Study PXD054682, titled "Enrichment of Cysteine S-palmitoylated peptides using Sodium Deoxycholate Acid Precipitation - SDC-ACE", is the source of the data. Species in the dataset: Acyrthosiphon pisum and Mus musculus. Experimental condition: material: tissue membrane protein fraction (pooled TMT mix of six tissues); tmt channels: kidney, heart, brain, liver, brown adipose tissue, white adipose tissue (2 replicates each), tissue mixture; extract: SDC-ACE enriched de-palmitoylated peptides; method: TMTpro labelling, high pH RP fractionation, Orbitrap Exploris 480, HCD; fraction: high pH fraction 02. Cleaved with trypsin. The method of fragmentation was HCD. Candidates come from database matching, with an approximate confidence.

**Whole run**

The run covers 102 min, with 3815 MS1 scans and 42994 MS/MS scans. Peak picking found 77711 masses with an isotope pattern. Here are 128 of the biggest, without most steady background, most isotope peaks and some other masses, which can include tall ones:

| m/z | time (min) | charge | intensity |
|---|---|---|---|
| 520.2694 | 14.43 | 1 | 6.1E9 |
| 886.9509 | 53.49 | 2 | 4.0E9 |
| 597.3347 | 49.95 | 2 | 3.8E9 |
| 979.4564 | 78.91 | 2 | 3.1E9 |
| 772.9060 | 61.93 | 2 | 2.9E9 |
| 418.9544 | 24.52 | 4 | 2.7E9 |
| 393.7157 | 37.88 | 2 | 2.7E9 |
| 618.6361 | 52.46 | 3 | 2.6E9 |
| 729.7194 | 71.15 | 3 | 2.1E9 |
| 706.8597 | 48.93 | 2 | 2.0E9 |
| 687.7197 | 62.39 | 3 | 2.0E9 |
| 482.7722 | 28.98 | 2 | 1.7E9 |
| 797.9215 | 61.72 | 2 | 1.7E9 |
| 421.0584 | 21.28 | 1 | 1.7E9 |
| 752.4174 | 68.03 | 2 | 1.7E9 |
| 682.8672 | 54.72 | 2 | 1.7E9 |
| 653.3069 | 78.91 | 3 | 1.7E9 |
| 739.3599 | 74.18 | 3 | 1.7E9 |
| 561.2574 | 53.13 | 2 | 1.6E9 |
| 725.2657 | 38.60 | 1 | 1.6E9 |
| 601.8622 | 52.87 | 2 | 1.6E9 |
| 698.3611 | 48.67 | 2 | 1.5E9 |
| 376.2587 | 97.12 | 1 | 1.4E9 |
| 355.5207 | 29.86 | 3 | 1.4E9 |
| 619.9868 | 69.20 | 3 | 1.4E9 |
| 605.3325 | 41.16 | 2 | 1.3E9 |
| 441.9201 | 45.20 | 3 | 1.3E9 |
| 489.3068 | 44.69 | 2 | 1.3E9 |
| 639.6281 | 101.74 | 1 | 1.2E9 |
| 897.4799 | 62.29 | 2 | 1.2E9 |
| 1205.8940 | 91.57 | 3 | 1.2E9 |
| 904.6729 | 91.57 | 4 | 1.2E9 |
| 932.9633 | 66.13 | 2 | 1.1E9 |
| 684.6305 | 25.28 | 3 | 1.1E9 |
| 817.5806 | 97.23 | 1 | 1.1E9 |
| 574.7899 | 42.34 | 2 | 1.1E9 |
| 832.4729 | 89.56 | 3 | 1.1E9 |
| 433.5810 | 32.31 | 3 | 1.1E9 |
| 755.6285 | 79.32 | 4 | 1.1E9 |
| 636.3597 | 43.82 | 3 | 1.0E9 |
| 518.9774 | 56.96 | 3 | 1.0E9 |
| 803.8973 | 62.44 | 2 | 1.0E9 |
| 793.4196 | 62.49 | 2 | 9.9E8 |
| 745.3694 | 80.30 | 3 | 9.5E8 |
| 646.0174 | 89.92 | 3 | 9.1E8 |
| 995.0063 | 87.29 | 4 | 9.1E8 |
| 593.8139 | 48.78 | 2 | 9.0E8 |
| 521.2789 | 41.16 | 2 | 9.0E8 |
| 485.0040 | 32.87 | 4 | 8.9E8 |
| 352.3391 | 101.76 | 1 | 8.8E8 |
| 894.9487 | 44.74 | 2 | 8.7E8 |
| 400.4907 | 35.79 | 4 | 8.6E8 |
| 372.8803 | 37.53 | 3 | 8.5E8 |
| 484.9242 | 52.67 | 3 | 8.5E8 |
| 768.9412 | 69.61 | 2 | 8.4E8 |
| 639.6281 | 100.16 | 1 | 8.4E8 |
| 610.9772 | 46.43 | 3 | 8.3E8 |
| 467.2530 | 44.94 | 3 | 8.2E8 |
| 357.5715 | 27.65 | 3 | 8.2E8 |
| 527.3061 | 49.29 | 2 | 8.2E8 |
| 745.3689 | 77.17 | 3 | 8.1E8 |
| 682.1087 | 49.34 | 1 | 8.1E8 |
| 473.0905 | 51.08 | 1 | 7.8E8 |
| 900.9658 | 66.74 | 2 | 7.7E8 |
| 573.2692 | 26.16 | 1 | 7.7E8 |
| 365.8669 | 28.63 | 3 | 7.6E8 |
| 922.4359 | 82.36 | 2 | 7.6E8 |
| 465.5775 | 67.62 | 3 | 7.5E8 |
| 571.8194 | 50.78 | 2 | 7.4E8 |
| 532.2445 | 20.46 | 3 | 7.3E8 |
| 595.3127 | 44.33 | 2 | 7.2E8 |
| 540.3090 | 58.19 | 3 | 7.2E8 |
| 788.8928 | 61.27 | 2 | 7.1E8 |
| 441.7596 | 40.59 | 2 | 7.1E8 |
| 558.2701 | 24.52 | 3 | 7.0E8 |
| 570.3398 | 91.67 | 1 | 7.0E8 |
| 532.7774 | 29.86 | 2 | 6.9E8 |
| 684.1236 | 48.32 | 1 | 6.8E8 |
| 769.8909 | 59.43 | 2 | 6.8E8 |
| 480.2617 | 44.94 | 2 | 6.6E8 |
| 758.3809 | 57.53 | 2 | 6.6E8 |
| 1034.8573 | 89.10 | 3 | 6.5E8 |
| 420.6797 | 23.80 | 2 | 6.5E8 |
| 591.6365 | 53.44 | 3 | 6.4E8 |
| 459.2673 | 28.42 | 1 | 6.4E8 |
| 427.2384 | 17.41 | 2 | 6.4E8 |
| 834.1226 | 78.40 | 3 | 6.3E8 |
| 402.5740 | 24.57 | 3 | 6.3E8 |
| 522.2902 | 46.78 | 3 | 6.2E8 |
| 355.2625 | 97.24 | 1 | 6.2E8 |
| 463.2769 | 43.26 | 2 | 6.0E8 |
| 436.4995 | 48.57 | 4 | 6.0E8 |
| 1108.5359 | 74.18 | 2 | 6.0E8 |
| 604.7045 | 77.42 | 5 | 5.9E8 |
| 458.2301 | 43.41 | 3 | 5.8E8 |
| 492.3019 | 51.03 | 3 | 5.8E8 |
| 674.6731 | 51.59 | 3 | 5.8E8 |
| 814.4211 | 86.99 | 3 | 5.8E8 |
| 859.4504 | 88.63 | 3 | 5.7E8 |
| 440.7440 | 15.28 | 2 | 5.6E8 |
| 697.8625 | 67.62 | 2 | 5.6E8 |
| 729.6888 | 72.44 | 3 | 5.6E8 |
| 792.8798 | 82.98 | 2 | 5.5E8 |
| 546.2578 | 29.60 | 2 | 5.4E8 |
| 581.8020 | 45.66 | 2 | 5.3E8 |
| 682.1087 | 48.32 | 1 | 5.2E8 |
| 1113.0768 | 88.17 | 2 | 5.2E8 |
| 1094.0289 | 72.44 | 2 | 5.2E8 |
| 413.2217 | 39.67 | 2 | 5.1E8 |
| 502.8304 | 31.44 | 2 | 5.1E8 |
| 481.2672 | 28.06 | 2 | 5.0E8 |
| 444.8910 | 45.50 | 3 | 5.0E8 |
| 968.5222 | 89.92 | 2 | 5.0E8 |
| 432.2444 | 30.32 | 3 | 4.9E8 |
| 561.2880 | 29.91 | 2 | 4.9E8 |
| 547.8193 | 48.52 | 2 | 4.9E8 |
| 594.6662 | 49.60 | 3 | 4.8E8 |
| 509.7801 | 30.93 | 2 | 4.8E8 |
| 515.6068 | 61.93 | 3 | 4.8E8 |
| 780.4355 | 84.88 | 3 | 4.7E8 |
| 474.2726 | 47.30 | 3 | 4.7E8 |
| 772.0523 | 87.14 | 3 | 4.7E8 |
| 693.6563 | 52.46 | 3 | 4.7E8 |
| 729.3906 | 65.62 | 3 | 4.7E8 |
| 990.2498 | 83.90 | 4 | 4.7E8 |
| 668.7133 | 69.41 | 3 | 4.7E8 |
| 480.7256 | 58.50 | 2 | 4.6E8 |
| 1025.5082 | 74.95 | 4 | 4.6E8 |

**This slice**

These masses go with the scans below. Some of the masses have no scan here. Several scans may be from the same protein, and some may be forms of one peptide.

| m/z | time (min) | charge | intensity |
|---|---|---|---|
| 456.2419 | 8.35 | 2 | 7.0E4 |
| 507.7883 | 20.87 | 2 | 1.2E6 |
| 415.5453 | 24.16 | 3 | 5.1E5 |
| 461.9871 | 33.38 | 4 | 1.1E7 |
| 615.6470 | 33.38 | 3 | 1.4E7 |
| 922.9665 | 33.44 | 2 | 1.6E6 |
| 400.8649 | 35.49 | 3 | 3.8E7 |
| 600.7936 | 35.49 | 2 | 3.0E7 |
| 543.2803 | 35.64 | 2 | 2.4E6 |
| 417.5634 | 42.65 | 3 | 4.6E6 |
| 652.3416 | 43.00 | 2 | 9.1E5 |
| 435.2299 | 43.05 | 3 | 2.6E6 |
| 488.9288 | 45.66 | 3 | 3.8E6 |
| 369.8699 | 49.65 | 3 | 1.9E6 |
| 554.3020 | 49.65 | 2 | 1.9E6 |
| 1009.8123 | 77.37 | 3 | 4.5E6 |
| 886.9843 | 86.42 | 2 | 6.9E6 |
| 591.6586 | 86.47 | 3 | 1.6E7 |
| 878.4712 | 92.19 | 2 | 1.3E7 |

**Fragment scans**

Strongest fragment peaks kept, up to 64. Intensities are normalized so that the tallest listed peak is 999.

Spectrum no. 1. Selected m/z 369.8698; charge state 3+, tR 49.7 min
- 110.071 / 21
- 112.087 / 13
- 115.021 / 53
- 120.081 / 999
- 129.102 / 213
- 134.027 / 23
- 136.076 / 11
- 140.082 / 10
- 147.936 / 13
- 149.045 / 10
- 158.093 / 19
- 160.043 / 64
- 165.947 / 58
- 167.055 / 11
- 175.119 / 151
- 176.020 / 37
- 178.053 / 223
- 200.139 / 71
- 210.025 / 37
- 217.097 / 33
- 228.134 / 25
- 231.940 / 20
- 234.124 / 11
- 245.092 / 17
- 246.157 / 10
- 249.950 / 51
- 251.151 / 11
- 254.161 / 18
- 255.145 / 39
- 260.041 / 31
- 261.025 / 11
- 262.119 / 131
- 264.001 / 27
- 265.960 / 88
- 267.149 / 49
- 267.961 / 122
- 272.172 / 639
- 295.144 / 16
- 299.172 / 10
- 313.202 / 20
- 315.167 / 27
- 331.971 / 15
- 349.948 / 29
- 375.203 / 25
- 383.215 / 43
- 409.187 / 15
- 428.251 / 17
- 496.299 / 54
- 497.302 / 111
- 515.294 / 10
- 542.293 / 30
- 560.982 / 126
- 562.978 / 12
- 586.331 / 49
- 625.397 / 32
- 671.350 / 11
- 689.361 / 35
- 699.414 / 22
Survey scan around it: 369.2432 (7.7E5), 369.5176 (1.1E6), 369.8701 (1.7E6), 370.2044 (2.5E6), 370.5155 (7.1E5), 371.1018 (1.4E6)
Marked peaks:
* 175.119 = y1 +R
* 272.172 = y2 +P
* 515.294 = y4 +KD
* 586.331 = y5 +A
* 699.414 = y6 +I
* 295.144 = b2 +FF
* 409.187 = b3 +N
* 158.093 = y1-NH3
* 254.161 = y2-H2O
* 255.145 = y2-NH3
* 267.149 = a2
* 200.139 = internal AK
* 228.134 = internal NI
* 234.124 = internal FN-CO
* 262.119 = internal FN
* 299.172 = internal NIA
* 315.167 = internal AKD
* 375.203 = internal FNI
* 428.251 = internal IAKD
* 112.087 = Imm-R-NH3
* 120.081 = Imm-F
Candidate sequences:
#1 FFNIAKDPR | 99%
From: Neurofascin (Nfasc, Q810U3)

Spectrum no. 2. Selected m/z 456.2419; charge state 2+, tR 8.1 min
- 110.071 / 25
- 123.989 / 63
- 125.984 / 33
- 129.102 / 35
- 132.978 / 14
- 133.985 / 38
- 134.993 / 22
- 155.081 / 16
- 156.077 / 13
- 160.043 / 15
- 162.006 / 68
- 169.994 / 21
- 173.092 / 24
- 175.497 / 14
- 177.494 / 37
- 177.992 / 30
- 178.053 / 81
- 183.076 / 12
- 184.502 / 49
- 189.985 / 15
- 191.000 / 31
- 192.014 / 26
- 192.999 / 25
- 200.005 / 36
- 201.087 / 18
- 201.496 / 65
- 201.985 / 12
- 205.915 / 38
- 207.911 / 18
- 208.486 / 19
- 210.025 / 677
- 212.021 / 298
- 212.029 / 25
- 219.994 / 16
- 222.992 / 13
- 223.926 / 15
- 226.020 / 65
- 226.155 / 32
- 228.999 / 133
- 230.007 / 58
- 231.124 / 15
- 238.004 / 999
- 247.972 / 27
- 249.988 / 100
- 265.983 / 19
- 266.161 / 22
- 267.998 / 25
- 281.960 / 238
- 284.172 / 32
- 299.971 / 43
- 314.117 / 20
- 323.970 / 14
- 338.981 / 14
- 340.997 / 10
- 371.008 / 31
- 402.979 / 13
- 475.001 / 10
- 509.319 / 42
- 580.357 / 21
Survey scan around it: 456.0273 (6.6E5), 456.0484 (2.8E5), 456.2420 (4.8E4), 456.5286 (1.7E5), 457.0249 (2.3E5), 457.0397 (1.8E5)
Marked peaks:
* 284.172 = y2 +HK
* 509.319 = y4 +PK
* 580.357 = y5 +A
* 201.087 = b2 +EA
* 129.102 = y1-H2O
* 266.161 = y2-H2O
* 183.076 = b2-H2O
* 314.117 = b3-H2O
* 173.092 = a2
* 110.071 = Imm-H
Candidate sequences:
#1 EAMAPKHK | 90%
From: Beta-casein (CSN2, P02666, Bos taurus), a common contaminant

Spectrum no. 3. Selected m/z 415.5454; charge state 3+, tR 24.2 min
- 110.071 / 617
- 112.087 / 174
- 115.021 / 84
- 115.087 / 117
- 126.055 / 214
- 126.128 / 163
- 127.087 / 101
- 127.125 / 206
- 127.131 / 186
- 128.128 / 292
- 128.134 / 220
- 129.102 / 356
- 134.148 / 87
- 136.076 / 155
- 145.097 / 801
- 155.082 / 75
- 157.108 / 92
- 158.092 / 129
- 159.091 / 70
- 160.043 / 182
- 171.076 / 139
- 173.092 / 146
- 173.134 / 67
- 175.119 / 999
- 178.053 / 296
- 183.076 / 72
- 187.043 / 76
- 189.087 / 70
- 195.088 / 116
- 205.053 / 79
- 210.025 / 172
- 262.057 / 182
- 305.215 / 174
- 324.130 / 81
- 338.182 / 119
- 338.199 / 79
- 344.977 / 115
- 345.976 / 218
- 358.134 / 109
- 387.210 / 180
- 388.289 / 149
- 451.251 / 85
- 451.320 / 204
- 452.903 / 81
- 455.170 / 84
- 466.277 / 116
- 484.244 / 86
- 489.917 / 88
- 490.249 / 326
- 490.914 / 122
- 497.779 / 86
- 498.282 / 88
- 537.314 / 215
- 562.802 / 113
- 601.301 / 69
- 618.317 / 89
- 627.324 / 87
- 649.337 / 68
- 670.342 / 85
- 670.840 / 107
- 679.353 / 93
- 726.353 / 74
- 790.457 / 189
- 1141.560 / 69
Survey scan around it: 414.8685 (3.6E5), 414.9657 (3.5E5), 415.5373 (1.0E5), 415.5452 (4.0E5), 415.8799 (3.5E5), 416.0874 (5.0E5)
Marked peaks:
* 175.119 = y1 +R
* 338.182 = y2 +Y
* 466.277 = y3 +K
* 537.314 = y4 +A
* 790.457 = y7 +PGV
* 455.170 = b4
* 157.108 = y1-H2O
* 158.092 = y1-NH3
* 451.251 = y8-H2O 2+
* 324.130 = internal GHE
* 110.071 = Imm-H
* 112.087 = Imm-R-NH3
* 136.076 = Imm-Y
Candidate sequences:
#1 MGHEPGVAKYR | 99%
From: Claudin-11 (Cldn11, Q60771)

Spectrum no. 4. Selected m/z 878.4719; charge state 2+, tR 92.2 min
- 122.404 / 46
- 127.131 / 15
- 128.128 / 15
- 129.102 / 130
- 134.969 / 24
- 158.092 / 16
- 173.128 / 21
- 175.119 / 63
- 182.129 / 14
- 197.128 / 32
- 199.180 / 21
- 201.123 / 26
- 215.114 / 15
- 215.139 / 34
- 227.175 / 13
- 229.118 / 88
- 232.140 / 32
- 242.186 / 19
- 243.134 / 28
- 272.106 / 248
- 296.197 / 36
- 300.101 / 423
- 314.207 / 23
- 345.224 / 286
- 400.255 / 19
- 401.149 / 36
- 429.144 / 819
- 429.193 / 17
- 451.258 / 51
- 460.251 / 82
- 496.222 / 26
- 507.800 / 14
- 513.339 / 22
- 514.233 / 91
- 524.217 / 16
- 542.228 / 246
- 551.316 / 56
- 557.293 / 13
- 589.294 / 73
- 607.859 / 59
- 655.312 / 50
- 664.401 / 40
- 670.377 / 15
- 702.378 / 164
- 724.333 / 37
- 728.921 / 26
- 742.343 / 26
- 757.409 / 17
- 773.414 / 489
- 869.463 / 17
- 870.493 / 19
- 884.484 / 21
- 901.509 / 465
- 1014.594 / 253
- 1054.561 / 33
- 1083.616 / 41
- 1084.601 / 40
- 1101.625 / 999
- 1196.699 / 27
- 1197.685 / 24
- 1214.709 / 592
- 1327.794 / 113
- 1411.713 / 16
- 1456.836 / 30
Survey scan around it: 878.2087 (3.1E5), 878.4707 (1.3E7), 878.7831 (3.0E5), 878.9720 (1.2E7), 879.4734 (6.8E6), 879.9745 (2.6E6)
Marked peaks:
* 175.119 = y1 +R
* 232.140 = y2 +G
* 345.224 = y3 +L
* 460.251 = y4 +D
* 589.294 = y5 +E
* 702.378 = y6 +L
* 773.414 = y7 +A
* 901.509 = y8 +K
* 451.258 = y8 2+
* 1014.594 = y9 +L
* 507.800 = y9 2+
* 1101.625 = y10 +S
* 551.316 = y10 2+
* 1214.709 = y11 +I
* 607.859 = y11 2+
* 1327.794 = y12 +I
* 664.401 = y12 2+
* 1456.836 = y13 +E
* 728.921 = y13 2+
* 300.101 = b3 +C[+39.9949]GV
* 429.144 = b4 +E
* 542.228 = b5 +I
* 655.312 = b6 +I
* 742.343 = b7 +S
* 1054.561 = b10 +LKA
* 1411.713 = b13 +LED
* 158.092 = y1-NH3
* 215.114 = y2-NH3
* 884.484 = y8-NH3
* 1083.616 = y10-H2O
* 1084.601 = y10-NH3
* 1196.699 = y11-H2O
* 1197.685 = y11-NH3
* 524.217 = b5-H2O
* 724.333 = b7-H2O
* 272.106 = a3
* 401.149 = a4
* 514.233 = a5
* 869.463 = p-H2O 2+
* 173.128 = internal IS-CO
* 199.180 = internal II-CO
* 201.123 = internal IS
* 215.139 = internal EI-CO
* 227.175 = internal II
* 229.118 = internal VE
* 242.186 = internal LK
* 243.134 = internal EI
* 296.197 = internal IIS-H2O
* 314.207 = internal IIS
* 400.255 = internal SLKA
Candidate sequences:
#1 C[+39.9949]GVEIISLKALEDLGR | 70%
#2 something unlisted | 30%
From: Long-chain-fatty-acid--CoA ligase 1 (Acsl1, P41216), if the peptide is right

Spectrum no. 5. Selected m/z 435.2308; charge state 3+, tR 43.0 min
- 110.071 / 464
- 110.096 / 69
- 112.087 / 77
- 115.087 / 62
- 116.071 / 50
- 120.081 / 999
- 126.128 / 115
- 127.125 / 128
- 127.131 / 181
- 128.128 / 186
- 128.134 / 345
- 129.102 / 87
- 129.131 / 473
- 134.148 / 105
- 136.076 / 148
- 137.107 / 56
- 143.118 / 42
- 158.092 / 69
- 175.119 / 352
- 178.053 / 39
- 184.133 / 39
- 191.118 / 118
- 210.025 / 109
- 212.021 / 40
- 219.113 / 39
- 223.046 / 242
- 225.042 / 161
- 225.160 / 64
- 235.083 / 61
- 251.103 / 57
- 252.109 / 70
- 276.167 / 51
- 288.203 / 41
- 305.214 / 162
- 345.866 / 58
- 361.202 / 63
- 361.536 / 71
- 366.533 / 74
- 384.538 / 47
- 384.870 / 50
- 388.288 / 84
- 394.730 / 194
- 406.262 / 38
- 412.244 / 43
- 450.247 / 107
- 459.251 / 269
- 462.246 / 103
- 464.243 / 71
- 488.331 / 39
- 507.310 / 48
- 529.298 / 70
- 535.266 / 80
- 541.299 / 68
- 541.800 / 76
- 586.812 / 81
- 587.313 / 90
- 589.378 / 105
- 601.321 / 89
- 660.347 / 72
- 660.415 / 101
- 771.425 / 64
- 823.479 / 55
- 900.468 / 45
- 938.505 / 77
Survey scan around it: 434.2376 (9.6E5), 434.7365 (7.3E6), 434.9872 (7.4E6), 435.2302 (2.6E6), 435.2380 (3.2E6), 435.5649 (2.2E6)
Marked peaks:
* 175.119 = y1 +R
* 488.331 = y4 +KKG
* 589.378 = y5 +T
* 660.415 = y6 +A
* 823.479 = y7 +Y
* 412.244 = y7 2+
* 938.505 = y8 +D
* 219.113 = b2 +FA
* 158.092 = y1-NH3
* 191.118 = a2
* 112.087 = Imm-R-NH3
* 120.081 = Imm-F
* 136.076 = Imm-Y
Candidate sequences:
#1 FAFDYATKKGR | 98%
From: Isocitrate dehydrogenase [NAD] subunit, mitochondrial (Idh3b, Q91VA7)

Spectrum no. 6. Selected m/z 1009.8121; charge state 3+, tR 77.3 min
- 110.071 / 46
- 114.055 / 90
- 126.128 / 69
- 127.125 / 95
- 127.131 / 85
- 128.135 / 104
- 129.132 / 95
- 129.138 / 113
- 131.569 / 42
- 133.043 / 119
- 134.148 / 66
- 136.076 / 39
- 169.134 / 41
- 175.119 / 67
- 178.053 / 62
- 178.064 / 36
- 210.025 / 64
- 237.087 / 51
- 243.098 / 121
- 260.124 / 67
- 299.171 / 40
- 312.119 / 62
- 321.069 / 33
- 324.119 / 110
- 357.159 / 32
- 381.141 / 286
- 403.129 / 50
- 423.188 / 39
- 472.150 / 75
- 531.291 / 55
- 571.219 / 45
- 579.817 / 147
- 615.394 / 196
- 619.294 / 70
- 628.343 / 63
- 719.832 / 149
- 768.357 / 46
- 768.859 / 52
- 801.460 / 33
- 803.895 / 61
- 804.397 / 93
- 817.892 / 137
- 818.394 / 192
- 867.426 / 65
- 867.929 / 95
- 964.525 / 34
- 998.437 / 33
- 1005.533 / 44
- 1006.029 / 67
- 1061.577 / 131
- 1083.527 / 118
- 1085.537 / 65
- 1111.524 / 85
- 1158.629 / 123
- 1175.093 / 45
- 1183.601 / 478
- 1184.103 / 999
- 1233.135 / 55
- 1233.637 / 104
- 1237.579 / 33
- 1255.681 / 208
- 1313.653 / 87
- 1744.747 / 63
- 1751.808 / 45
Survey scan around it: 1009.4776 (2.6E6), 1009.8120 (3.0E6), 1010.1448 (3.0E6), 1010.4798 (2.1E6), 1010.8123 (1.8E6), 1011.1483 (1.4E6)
Marked peaks:
* 175.119 = y1 +R
* 615.394 = y6
* 801.460 = y8 +AD
* 964.525 = y9 +Y
* 1061.577 = y10 +P
* 531.291 = y10 2+
* 1158.629 = y11 +P
* 579.817 = y11 2+
* 1255.681 = y12 +P
* 628.343 = y12 2+
* 1005.533 = y18 2+
* 1085.537 = y19 2+ +C[+57.0215]
* 1183.601 = y21 2+ +PV
* 1233.135 = y22 2+ +V
* 114.055 = b1 +[+42.0106]-A
* 243.098 = b2 +E
* 403.129 = b3 +C[+57.0215]
* 1175.093 = y21-NH3 2+
* 357.159 = internal C[+57.0215]VP
* 133.043 = Imm-C(cam)
* 136.076 = Imm-Y
* 1006.029 = y18 2+ isotope
* 1184.103 = y21 2+ isotope
* 1233.637 = y22 2+ isotope
Candidate sequences:
#1 [+42.0106]-AEC[+57.0215]C[+57.0215]VPVC[+57.0215]PRPMC[+57.0215]IPPPYADLGKAAR | 99%
From: Non-selective voltage-gated ion channel VDAC2 (Vdac2, Q60930)

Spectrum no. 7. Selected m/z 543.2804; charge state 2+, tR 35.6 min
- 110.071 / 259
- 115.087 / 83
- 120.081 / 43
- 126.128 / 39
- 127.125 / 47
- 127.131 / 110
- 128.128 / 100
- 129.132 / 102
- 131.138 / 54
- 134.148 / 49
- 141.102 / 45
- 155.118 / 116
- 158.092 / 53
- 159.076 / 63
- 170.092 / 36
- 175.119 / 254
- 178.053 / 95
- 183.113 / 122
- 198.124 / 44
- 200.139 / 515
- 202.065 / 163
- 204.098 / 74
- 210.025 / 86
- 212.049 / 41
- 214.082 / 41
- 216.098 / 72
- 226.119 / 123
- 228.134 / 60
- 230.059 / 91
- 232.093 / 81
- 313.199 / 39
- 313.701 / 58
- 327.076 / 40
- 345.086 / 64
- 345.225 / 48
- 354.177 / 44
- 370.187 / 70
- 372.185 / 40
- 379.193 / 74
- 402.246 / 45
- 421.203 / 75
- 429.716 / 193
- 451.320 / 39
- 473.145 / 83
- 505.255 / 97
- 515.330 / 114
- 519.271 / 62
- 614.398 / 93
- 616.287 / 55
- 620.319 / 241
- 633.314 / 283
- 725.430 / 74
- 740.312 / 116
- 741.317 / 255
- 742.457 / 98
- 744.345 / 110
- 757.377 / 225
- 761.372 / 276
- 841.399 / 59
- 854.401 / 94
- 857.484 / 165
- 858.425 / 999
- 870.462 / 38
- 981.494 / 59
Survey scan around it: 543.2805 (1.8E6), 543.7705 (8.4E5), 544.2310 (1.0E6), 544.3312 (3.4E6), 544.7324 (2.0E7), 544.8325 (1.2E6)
Marked peaks:
* 175.119 = y1 +R
* 519.271 = y4 +C[+57.0215]AL
* 620.319 = y5 +T
* 757.377 = y6 +H
* 379.193 = y6 2+
* 870.462 = y7 +L
* 216.098 = b3 +GGT
* 158.092 = y1-NH3
* 370.187 = y6-H2O 2+
* 110.071 = Imm-H
Candidate sequences:
#1 GGTLHTC[+57.0215]ALR | 99%
From: NADPH-dependent 3-keto-steroid reductase Hsd3b4 (Hsd3b4, Q61767) (or a close relative)

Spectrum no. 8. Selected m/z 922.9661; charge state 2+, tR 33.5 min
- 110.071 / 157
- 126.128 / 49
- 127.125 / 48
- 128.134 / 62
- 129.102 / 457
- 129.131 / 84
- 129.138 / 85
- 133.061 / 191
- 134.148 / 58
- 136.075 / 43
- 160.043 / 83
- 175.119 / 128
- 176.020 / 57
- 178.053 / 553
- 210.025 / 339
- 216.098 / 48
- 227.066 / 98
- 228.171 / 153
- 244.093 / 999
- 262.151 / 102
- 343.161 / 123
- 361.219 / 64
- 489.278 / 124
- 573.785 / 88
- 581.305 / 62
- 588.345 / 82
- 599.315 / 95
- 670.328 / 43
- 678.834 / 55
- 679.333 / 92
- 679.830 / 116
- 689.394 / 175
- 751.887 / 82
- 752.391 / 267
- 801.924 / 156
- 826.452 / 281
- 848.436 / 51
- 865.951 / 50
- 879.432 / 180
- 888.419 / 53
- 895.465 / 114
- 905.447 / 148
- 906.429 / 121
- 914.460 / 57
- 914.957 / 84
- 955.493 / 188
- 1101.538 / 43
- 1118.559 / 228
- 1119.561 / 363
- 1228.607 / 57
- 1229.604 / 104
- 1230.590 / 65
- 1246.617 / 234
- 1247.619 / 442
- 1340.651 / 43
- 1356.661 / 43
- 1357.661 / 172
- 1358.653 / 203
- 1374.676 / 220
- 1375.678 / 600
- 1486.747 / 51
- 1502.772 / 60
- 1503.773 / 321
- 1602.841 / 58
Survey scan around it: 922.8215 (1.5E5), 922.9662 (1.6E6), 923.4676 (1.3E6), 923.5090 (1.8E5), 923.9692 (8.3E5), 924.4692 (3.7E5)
Marked peaks:
* 175.119 = y1 +R
* 262.151 = y2 +S
* 361.219 = y3 +V
* 489.278 = y4 +Q
* 588.345 = y5 +V
* 689.394 = y6 +T
* 826.452 = y7 +H
* 955.493 = y8 +E
* 1118.559 = y9 +Y
* 1246.617 = y10 +Q
* 1374.676 = y11 +Q
* 1502.772 = y12 +K
* 751.887 = y12 2+
* 244.093 = b2 +DQ
* 343.161 = b3 +V
* 599.315 = b5 +KQ
* 1356.661 = b11
* 678.834 = b11 2+
* 1101.538 = y9-NH3
* 1228.607 = y10-H2O
* 1357.661 = y11-NH3
* 679.333 = y11-NH3 2+
* 227.066 = b2-NH3
* 581.305 = b5-H2O
* 216.098 = a2
* 914.460 = p-NH3 2+
* 228.171 = internal VK
* 110.071 = Imm-H
* 136.075 = Imm-Y
* 679.830 = y11-NH3 2+ isotope
* 914.957 = p-NH3 2+ isotope
* 1358.653 = y11-NH3 isotope
Candidate sequences:
#1 DQVKQQYEHTVQVSR | 99%
From: SEC14-like protein 2 (Sec14l2, Q99J08)

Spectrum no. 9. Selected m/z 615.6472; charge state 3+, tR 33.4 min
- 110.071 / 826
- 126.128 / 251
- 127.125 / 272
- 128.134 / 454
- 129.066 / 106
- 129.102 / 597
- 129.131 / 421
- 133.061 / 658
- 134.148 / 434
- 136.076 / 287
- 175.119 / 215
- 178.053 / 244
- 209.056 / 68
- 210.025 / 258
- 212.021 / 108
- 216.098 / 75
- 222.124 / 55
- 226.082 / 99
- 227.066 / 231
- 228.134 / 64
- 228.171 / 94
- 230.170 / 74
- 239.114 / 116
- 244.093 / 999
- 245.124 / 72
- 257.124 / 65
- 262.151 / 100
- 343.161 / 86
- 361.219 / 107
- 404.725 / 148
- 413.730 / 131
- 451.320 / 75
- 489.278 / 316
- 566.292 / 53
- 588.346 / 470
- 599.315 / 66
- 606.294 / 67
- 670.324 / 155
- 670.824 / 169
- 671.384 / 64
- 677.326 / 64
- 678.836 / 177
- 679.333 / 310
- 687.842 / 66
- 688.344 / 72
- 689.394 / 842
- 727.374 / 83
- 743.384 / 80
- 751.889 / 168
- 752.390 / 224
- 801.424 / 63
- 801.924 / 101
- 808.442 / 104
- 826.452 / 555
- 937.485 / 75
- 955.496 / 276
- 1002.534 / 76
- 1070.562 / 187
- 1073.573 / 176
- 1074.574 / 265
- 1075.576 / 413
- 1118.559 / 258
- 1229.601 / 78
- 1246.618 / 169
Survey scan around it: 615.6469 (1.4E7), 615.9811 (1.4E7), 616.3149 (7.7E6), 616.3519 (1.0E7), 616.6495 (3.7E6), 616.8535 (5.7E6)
The same neutral mass as scan 8, at another charge and at about the same time. Shared peaks include that scan's y4, y5, y6, y7, y8, y9, y10 and y12 2+.
Marked peaks:
* 175.119 = y1 +R
* 262.151 = y2 +S
* 361.219 = y3 +V
* 489.278 = y4 +Q
* 588.346 = y5 +V
* 689.394 = y6 +T
* 826.452 = y7 +H
* 413.730 = y7 2+
* 955.496 = y8 +E
* 1118.559 = y9 +Y
* 1246.618 = y10 +Q
* 687.842 = y11 2+ +Q
* 751.889 = y12 2+ +K
* 801.424 = y13 2+ +V
* 244.093 = b2 +DQ
* 343.161 = b3 +V
* 599.315 = b5 +KQ
* 727.374 = b6 +Q
* 678.836 = b11 2+
* 245.124 = y2-NH3
* 671.384 = y6-H2O
* 808.442 = y7-H2O
* 404.725 = y7-H2O 2+
* 937.485 = y8-H2O
* 1229.601 = y10-NH3
* 679.333 = y11-NH3 2+
* 226.082 = b2-H2O
* 227.066 = b2-NH3
* 670.324 = b11-NH3 2+
* 216.098 = a2
* 228.134 = internal QV
* 228.171 = internal VK
* 239.114 = internal HT
* 257.124 = internal QQ
* 110.071 = Imm-H
* 136.076 = Imm-Y
* 670.824 = b11-NH3 2+ isotope
* 688.344 = y11 2+ isotope
* 752.390 = y12 2+ isotope
* 801.924 = y13 2+ isotope
Candidate sequences:
#1 DQVKQQYEHTVQVSR | 99%
From: SEC14-like protein 2 (Sec14l2, Q99J08)

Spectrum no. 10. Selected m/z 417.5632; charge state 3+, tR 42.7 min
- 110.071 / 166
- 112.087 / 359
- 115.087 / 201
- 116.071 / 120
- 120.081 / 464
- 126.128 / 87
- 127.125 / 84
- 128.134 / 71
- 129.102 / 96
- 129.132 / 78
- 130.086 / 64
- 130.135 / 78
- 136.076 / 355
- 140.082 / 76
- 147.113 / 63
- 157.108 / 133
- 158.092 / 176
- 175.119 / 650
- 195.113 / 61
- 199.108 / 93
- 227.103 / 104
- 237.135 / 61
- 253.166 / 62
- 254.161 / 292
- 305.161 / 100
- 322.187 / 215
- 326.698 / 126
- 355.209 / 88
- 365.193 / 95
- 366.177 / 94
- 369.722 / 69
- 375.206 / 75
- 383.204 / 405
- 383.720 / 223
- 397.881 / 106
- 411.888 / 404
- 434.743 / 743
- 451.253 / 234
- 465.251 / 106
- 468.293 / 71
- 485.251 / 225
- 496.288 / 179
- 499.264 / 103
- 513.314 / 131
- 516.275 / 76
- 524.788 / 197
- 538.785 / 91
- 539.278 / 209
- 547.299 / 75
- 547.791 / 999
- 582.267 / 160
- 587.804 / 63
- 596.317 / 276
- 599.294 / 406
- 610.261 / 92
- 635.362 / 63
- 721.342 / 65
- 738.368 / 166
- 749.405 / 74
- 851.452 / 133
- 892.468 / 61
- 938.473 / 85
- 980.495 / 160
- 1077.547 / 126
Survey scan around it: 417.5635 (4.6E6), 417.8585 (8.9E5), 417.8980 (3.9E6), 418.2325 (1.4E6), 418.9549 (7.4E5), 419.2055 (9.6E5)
Marked peaks:
* 175.119 = y1 +R
* 322.187 = y2 +F
* 485.251 = y3 +Y
* 599.294 = y4 +N
* 434.743 = y6 2+ +LR
* 499.264 = y7 2+ +E
* 547.791 = y8 2+ +P
* 254.161 = b2 +RP
* 383.204 = b3 +E
* 496.288 = b4 +L
* 326.698 = b5 2+ +R
* 383.720 = b6 2+ +N
* 465.251 = b7 2+ +Y
* 538.785 = b8 2+ +F
* 157.108 = y1-H2O
* 158.092 = y1-NH3
* 305.161 = y2-NH3
* 582.267 = y4-NH3
* 738.368 = y5-NH3
* 851.452 = y6-NH3
* 980.495 = y7-NH3
* 1077.547 = y8-NH3
* 539.278 = y8-NH3 2+
* 237.135 = b2-NH3
* 365.193 = b3-H2O
* 366.177 = b3-NH3
* 635.362 = b5-NH3
* 749.405 = b6-NH3
* 375.206 = b6-NH3 2+
* 355.209 = a3
* 468.293 = a4
* 411.888 = p-NH3 3+
* 199.108 = internal PE-CO
* 227.103 = internal PE
* 547.299 = internal LRNY
* 112.087 = Imm-R-NH3
* 120.081 = Imm-F
* 136.076 = Imm-Y
Candidate sequences:
#1 RPELRNYFR | 99%
From: Long-chain-fatty-acid--CoA ligase 1 (Acsl1, P41216)

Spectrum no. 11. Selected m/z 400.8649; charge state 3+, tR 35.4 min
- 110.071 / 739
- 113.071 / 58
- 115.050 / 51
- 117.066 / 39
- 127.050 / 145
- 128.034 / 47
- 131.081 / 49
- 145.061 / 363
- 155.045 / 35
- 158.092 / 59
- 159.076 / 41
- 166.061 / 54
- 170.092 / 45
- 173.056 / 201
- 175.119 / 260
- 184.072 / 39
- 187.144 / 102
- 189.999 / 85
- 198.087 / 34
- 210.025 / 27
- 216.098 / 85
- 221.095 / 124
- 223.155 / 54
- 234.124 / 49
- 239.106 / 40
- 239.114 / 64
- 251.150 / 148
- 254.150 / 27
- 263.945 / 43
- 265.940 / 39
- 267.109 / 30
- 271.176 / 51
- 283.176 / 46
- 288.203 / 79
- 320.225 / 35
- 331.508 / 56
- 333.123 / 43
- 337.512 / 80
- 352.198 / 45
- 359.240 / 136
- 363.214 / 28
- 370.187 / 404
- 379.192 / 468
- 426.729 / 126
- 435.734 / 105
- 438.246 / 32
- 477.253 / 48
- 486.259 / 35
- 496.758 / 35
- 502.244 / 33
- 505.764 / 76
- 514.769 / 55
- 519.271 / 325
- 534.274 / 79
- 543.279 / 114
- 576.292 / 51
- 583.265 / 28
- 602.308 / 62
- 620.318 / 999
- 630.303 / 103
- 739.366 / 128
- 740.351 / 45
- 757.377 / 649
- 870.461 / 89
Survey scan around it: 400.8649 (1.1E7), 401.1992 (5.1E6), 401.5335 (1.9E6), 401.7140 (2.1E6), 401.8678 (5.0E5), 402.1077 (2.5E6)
Compared with scan 7, the neutral mass is about 115.03 Da heavier. The peaks in common include scan 7's y1, y4, y5, y6, y6 2+ and y7.
Marked peaks:
* 175.119 = y1 +R
* 288.203 = y2 +L
* 359.240 = y3 +A
* 519.271 = y4 +C[+57.0215]
* 620.318 = y5 +T
* 757.377 = y6 +H
* 379.192 = y6 2+
* 870.461 = y7 +L
* 435.734 = y7 2+
* 486.259 = y8 2+ +T
* 514.769 = y9 2+ +G
* 543.279 = y10 2+ +G
* 173.056 = b2 +N[+0.9840]G
* 158.092 = y1-NH3
* 271.176 = y2-NH3
* 502.244 = y4-NH3
* 602.308 = y5-H2O
* 739.366 = y6-H2O
* 740.351 = y6-NH3
* 370.187 = y6-H2O 2+
* 426.729 = y7-H2O 2+
* 477.253 = y8-H2O 2+
* 505.764 = y9-H2O 2+
* 534.274 = y10-H2O 2+
* 155.045 = b2-H2O
* 145.061 = a2
* 115.050 = internal GG
* 131.081 = internal GT-CO
* 159.076 = internal GT
* 198.087 = internal GGT-H2O
* 216.098 = internal GGT
* 223.155 = internal LH-CO
* 239.114 = internal HT
* 251.150 = internal LH
* 333.123 = internal TC[+57.0215]A
* 352.198 = internal TLH
* 110.071 = Imm-H
Candidate sequences:
#1 N[+0.9840]GGTLHTC[+57.0215]ALR | 99%
From: NADPH-dependent 3-keto-steroid reductase Hsd3b4 (Hsd3b4, Q61767) (or a close relative)

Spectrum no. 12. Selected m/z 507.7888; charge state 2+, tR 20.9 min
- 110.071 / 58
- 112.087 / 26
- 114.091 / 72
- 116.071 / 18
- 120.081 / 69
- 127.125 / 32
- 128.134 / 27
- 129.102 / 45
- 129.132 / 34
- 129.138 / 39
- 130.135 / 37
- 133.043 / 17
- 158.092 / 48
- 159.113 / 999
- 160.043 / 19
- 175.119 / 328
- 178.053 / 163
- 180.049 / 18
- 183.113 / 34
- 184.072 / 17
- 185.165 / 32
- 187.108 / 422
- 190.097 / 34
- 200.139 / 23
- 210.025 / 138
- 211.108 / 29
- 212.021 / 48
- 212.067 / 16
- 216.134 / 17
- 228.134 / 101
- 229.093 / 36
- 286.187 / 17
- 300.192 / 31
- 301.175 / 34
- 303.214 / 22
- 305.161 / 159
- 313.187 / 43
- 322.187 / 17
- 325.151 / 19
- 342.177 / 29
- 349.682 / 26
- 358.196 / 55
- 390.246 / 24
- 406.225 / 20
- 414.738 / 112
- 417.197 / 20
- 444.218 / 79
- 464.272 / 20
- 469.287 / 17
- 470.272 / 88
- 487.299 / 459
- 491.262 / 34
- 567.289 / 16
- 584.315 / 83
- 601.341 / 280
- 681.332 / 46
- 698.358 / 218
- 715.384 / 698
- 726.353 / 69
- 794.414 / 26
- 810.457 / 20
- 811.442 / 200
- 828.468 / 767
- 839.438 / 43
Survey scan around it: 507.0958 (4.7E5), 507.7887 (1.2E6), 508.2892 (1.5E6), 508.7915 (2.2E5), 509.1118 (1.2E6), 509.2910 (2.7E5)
Marked peaks:
* 175.119 = y1 +R
* 303.214 = y2 +K
* 390.246 = y3 +S
* 487.299 = y4 +P
* 601.341 = y5 +N
* 301.175 = y5 2+
* 715.384 = y6 +N
* 358.196 = y6 2+
* 828.468 = y7 +L
* 414.738 = y7 2+
* 464.272 = y8 2+ +V
* 187.108 = b2 +SV
* 300.192 = b3 +L
* 158.092 = y1-NH3
* 286.187 = y2-NH3
* 469.287 = y4-H2O
* 470.272 = y4-NH3
* 584.315 = y5-NH3
* 698.358 = y6-NH3
* 349.682 = y6-NH3 2+
* 810.457 = y7-H2O
* 811.442 = y7-NH3
* 406.225 = y7-NH3 2+
* 159.113 = a2
* 200.139 = internal LN-CO
* 216.134 = internal SK
* 228.134 = internal LN
* 229.093 = internal NN
* 313.187 = internal PSK
* 342.177 = internal LNN
* 112.087 = Imm-R-NH3
Candidate sequences:
#1 SVLNNPSKR | 99%
From: Voltage-dependent L-type calcium channel subunit beta-4 (Cacnb4, Q8R0S4)

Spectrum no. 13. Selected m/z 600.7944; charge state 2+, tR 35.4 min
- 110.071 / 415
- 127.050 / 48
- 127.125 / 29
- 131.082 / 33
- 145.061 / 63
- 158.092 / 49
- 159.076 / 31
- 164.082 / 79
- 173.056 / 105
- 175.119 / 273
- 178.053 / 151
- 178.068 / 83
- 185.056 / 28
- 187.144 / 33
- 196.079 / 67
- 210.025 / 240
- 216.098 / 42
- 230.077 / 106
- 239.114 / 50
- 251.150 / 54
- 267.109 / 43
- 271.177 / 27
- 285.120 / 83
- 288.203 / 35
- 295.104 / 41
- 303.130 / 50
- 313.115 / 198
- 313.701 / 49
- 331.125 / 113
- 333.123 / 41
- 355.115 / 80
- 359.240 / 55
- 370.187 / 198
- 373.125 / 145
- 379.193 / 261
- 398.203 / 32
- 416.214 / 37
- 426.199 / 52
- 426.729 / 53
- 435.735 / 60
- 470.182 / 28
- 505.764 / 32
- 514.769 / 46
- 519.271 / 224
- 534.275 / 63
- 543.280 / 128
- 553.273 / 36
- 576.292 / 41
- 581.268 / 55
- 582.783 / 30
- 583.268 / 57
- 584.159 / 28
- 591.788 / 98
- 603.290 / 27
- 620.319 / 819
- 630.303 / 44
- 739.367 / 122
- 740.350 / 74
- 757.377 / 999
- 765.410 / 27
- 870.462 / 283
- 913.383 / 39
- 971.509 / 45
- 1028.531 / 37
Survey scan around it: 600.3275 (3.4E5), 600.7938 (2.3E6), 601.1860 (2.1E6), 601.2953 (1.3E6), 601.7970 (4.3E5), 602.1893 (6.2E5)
Same neutral mass as scan 11, at another charge and at about the same time. Recurring here: scan 11's y4, y5, y6, y6 2+, y7, y7 2+, y9 2+ and y10 2+.
Marked peaks:
* 175.119 = y1 +R
* 288.203 = y2 +L
* 359.240 = y3 +A
* 519.271 = y4 +C[+57.0215]
* 620.319 = y5 +T
* 757.377 = y6 +H
* 379.193 = y6 2+
* 870.462 = y7 +L
* 435.735 = y7 2+
* 971.509 = y8 +T
* 1028.531 = y9 +G
* 514.769 = y9 2+
* 543.280 = y10 2+ +G
* 173.056 = b2 +N[+0.9840]G
* 230.077 = b3 +G
* 331.125 = b4 +T
* 581.268 = b6 +LH
* 913.383 = b9 +TC[+57.0215]A
* 158.092 = y1-NH3
* 271.177 = y2-NH3
* 603.290 = y5-NH3
* 739.367 = y6-H2O
* 740.350 = y6-NH3
* 370.187 = y6-H2O 2+
* 426.729 = y7-H2O 2+
* 505.764 = y9-H2O 2+
* 534.275 = y10-H2O 2+
* 313.115 = b4-H2O
* 426.199 = b5-H2O
* 145.061 = a2
* 303.130 = a4
* 553.273 = a6
* 591.788 = p-H2O 2+
* 131.082 = internal GT-CO
* 159.076 = internal GT
* 216.098 = internal GGT
* 239.114 = internal HT
* 251.150 = internal LH
* 333.123 = internal TC[+57.0215]A
* 470.182 = internal HTC[+57.0215]A
* 110.071 = Imm-H
Candidate sequences:
#1 N[+0.9840]GGTLHTC[+57.0215]ALR | 99%
From: NADPH-dependent 3-keto-steroid reductase Hsd3b4 (Hsd3b4, Q61767) (or a close relative)

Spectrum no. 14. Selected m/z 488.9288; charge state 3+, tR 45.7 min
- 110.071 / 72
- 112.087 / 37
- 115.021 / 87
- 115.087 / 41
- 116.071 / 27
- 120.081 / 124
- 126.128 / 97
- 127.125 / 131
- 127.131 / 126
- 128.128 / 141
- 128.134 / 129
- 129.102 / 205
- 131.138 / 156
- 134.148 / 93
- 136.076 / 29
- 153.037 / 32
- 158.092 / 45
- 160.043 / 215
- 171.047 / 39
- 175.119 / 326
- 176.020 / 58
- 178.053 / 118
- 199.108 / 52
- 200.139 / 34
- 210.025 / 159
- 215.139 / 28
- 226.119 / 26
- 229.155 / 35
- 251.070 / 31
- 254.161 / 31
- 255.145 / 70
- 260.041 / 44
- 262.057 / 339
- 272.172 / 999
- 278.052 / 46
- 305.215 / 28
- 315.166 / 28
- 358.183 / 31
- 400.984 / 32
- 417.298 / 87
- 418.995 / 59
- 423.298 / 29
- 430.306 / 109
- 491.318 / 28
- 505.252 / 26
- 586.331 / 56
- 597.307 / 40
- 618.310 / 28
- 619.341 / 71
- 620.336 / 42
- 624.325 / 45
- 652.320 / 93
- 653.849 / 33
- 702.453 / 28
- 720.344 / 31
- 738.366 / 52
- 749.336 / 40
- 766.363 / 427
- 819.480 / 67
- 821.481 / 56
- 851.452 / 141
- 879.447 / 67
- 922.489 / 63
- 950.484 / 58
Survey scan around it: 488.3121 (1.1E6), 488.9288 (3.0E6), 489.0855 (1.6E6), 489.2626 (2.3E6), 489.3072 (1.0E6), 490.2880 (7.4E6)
Against scan 1, this peptide measures about 357.18 Da heavier. Recurring here: that scan's y1, y2 and y5. Moved by the same mass: that scan's b2 to 652.320 (b5 here), b3 to 766.363 (b6 here).
Marked peaks:
* 175.119 = y1 +R
* 272.172 = y2 +P
* 586.331 = y5 +AKD
* 358.183 = b3 +NSR
* 505.252 = b4 +F
* 652.320 = b5 +F
* 766.363 = b6 +N
* 879.447 = b7 +I
* 950.484 = b8 +A
* 597.307 = b10 2+ +KD
* 158.092 = y1-NH3
* 254.161 = y2-H2O
* 255.145 = y2-NH3
* 749.336 = b6-NH3
* 624.325 = a5
* 738.366 = a6
* 851.452 = a7
* 922.489 = a8
* 315.166 = internal AKD
* 112.087 = Imm-R-NH3
* 120.081 = Imm-F
Candidate sequences:
#1 NSRFFNIAKDPR | 99%
From: Neurofascin (Nfasc, Q810U3)

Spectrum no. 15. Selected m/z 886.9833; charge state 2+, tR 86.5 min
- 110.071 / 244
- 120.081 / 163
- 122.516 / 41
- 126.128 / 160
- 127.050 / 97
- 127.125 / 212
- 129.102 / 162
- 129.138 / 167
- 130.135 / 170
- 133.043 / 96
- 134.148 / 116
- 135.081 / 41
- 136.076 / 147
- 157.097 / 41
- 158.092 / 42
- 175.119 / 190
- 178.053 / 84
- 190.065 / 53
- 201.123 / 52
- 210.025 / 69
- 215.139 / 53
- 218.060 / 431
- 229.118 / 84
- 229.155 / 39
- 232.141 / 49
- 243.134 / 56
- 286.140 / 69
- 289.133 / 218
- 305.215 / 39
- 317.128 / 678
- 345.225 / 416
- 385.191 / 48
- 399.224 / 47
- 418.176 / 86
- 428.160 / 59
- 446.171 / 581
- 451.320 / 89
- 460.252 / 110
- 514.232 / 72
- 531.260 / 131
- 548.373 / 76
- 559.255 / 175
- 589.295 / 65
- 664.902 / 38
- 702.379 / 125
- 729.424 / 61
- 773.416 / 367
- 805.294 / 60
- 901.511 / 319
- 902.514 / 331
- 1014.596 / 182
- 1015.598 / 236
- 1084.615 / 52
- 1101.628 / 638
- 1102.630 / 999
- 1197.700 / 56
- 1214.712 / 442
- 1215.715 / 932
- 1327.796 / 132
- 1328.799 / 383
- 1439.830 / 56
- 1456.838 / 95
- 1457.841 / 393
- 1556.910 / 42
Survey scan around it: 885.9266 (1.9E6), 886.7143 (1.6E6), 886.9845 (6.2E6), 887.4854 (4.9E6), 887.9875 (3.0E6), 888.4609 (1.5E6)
Marked peaks:
* 175.119 = y1 +R
* 232.141 = y2 +G
* 345.225 = y3 +L
* 460.252 = y4 +D
* 589.295 = y5 +E
* 702.379 = y6 +L
* 773.416 = y7 +A
* 901.511 = y8 +K
* 1014.596 = y9 +L
* 1101.628 = y10 +S
* 1214.712 = y11 +I
* 1327.796 = y12 +I
* 1456.838 = y13 +E
* 218.060 = b2 +C[+57.0215]G
* 317.128 = b3 +V
* 446.171 = b4 +E
* 559.255 = b5 +I
* 158.092 = y1-NH3
* 428.160 = b4-H2O
* 133.043 = a1
* 190.065 = a2
* 289.133 = a3
* 418.176 = a4
* 531.260 = a5
* 129.102 = internal GV-CO
* 157.097 = internal GV
* 201.123 = internal IS
* 215.139 = internal EI-CO
* 229.118 = internal VE
* 243.134 = internal EI
* 286.140 = internal GVE
* 399.224 = internal GVEI
* 902.514 = y8 isotope
Candidate sequences:
#1 C[+57.0215]GVEIISLKALEDLGR | 99%
From: Long-chain-fatty-acid--CoA ligase 1 (Acsl1, P41216)

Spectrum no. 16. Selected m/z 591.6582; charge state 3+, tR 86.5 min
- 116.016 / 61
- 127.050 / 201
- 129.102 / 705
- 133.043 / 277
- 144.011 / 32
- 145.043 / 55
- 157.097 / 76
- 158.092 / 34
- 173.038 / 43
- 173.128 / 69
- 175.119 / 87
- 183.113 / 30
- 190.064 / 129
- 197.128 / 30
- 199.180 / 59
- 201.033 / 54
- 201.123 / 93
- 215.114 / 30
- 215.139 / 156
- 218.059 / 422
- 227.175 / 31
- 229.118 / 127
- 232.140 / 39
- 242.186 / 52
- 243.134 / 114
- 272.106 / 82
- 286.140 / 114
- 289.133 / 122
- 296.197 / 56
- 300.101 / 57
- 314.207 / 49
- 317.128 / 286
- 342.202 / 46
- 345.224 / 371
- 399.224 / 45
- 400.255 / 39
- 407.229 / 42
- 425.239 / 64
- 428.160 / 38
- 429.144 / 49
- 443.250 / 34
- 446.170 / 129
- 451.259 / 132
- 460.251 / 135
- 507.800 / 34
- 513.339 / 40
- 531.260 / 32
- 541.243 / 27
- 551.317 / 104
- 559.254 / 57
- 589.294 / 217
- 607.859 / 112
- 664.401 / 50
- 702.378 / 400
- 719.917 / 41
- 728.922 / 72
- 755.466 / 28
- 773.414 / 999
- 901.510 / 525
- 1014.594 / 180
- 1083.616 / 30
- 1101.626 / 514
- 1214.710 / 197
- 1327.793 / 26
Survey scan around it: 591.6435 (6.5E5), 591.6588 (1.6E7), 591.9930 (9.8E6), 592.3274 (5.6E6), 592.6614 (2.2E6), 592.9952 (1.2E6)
The same neutral mass as scan 15, at another charge and at about the same time. The peaks in common include scan 15's y5, y6, y7, y8, y9, y10, y11 and y12.
Marked peaks:
* 175.119 = y1 +R
* 232.140 = y2 +G
* 345.224 = y3 +L
* 460.251 = y4 +D
* 589.294 = y5 +E
* 702.378 = y6 +L
* 773.414 = y7 +A
* 901.510 = y8 +K
* 451.259 = y8 2+
* 1014.594 = y9 +L
* 507.800 = y9 2+
* 1101.626 = y10 +S
* 551.317 = y10 2+
* 1214.710 = y11 +I
* 607.859 = y11 2+
* 1327.793 = y12 +I
* 664.401 = y12 2+
* 728.922 = y13 2+ +E
* 218.059 = b2 +C[+57.0215]G
* 317.128 = b3 +V
* 446.170 = b4 +E
* 559.254 = b5 +I
* 158.092 = y1-NH3
* 215.114 = y2-NH3
* 1083.616 = y10-H2O
* 719.917 = y13-H2O 2+
* 428.160 = b4-H2O
* 541.243 = b5-H2O
* 133.043 = a1
* 190.064 = a2
* 289.133 = a3
* 531.260 = a5
* 129.102 = internal GV-CO
* 157.097 = internal GV
* 173.128 = internal IS-CO
* 183.113 = internal IS-H2O
* 199.180 = internal II-CO
* 201.123 = internal IS
* 215.139 = internal EI-CO
* 227.175 = internal II
* 229.118 = internal VE
* 242.186 = internal LK
* 243.134 = internal EI
* 286.140 = internal GVE
* 296.197 = internal IIS-H2O
* 314.207 = internal IIS
* 342.202 = internal VEI
* 399.224 = internal GVEI
* 400.255 = internal SLKA
* 443.250 = internal EIIS
Candidate sequences:
#1 C[+57.0215]GVEIISLKALEDLGR | 99%
From: Long-chain-fatty-acid--CoA ligase 1 (Acsl1, P41216)

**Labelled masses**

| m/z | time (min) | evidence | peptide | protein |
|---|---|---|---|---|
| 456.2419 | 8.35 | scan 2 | EAMAPKHK | CSN2 of Bos taurus, a contaminant |
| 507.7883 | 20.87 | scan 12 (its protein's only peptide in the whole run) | SVLNNPSKR | Cacnb4 (rests on one peptide) |
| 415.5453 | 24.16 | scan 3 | MGHEPGVAKYR | Cldn11 |
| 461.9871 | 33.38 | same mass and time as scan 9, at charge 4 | DQVKQQYEHTVQVSR | Sec14l2 |
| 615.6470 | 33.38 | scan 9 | DQVKQQYEHTVQVSR | Sec14l2 |
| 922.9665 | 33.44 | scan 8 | DQVKQQYEHTVQVSR | Sec14l2 |
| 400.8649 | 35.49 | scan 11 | N[+0.9840]GGTLHTC[+57.0215]ALR | Hsd3b4 (or a close relative) |
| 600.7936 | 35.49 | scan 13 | N[+0.9840]GGTLHTC[+57.0215]ALR | Hsd3b4 (or a close relative) |
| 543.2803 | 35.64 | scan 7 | GGTLHTC[+57.0215]ALR | Hsd3b4 (or a close relative) |
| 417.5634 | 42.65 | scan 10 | RPELRNYFR | Acsl1 |
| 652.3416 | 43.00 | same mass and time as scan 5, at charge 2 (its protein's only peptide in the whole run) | FAFDYATKKGR | Idh3b (rests on one peptide) |
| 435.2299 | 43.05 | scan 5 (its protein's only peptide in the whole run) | FAFDYATKKGR | Idh3b (rests on one peptide) |
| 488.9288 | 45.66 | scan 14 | NSRFFNIAKDPR | Nfasc |
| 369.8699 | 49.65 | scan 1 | FFNIAKDPR | Nfasc |
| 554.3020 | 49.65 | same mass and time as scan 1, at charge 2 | FFNIAKDPR | Nfasc |
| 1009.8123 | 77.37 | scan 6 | [+42.0106]-AEC[+57.0215]C[+57.0215]VPVC[+57.0215]PRPMC[+57.0215]IPPPYADLGKAAR | Vdac2 |
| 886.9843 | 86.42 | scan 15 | C[+57.0215]GVEIISLKALEDLGR | Acsl1 |
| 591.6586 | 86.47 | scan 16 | C[+57.0215]GVEIISLKALEDLGR | Acsl1 |
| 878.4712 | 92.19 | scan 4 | C[+39.9949]GVEIISLKALEDLGR (uncertain) | Acsl1, if the peptide is right |

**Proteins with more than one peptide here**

- Scans 1 and 14: 2 peptides of Neurofascin (Nfasc, Q810U3). These scans cover residues 78-89 of its 1240 residues.
- Scans 7, 11 and 13: 2 peptides of NADPH-dependent 3-keto-steroid reductase Hsd3b4 (Hsd3b4, Q61767). These scans cover residues 176-186 of its 373 residues. Each could also come from a close relative.
- Scans 10, 15 and 16: 2 peptides of Long-chain-fatty-acid--CoA ligase 1 (Acsl1, P41216). These scans cover residues 242-257 and 679-687 of its 699 residues. Scan 4 may belong here too.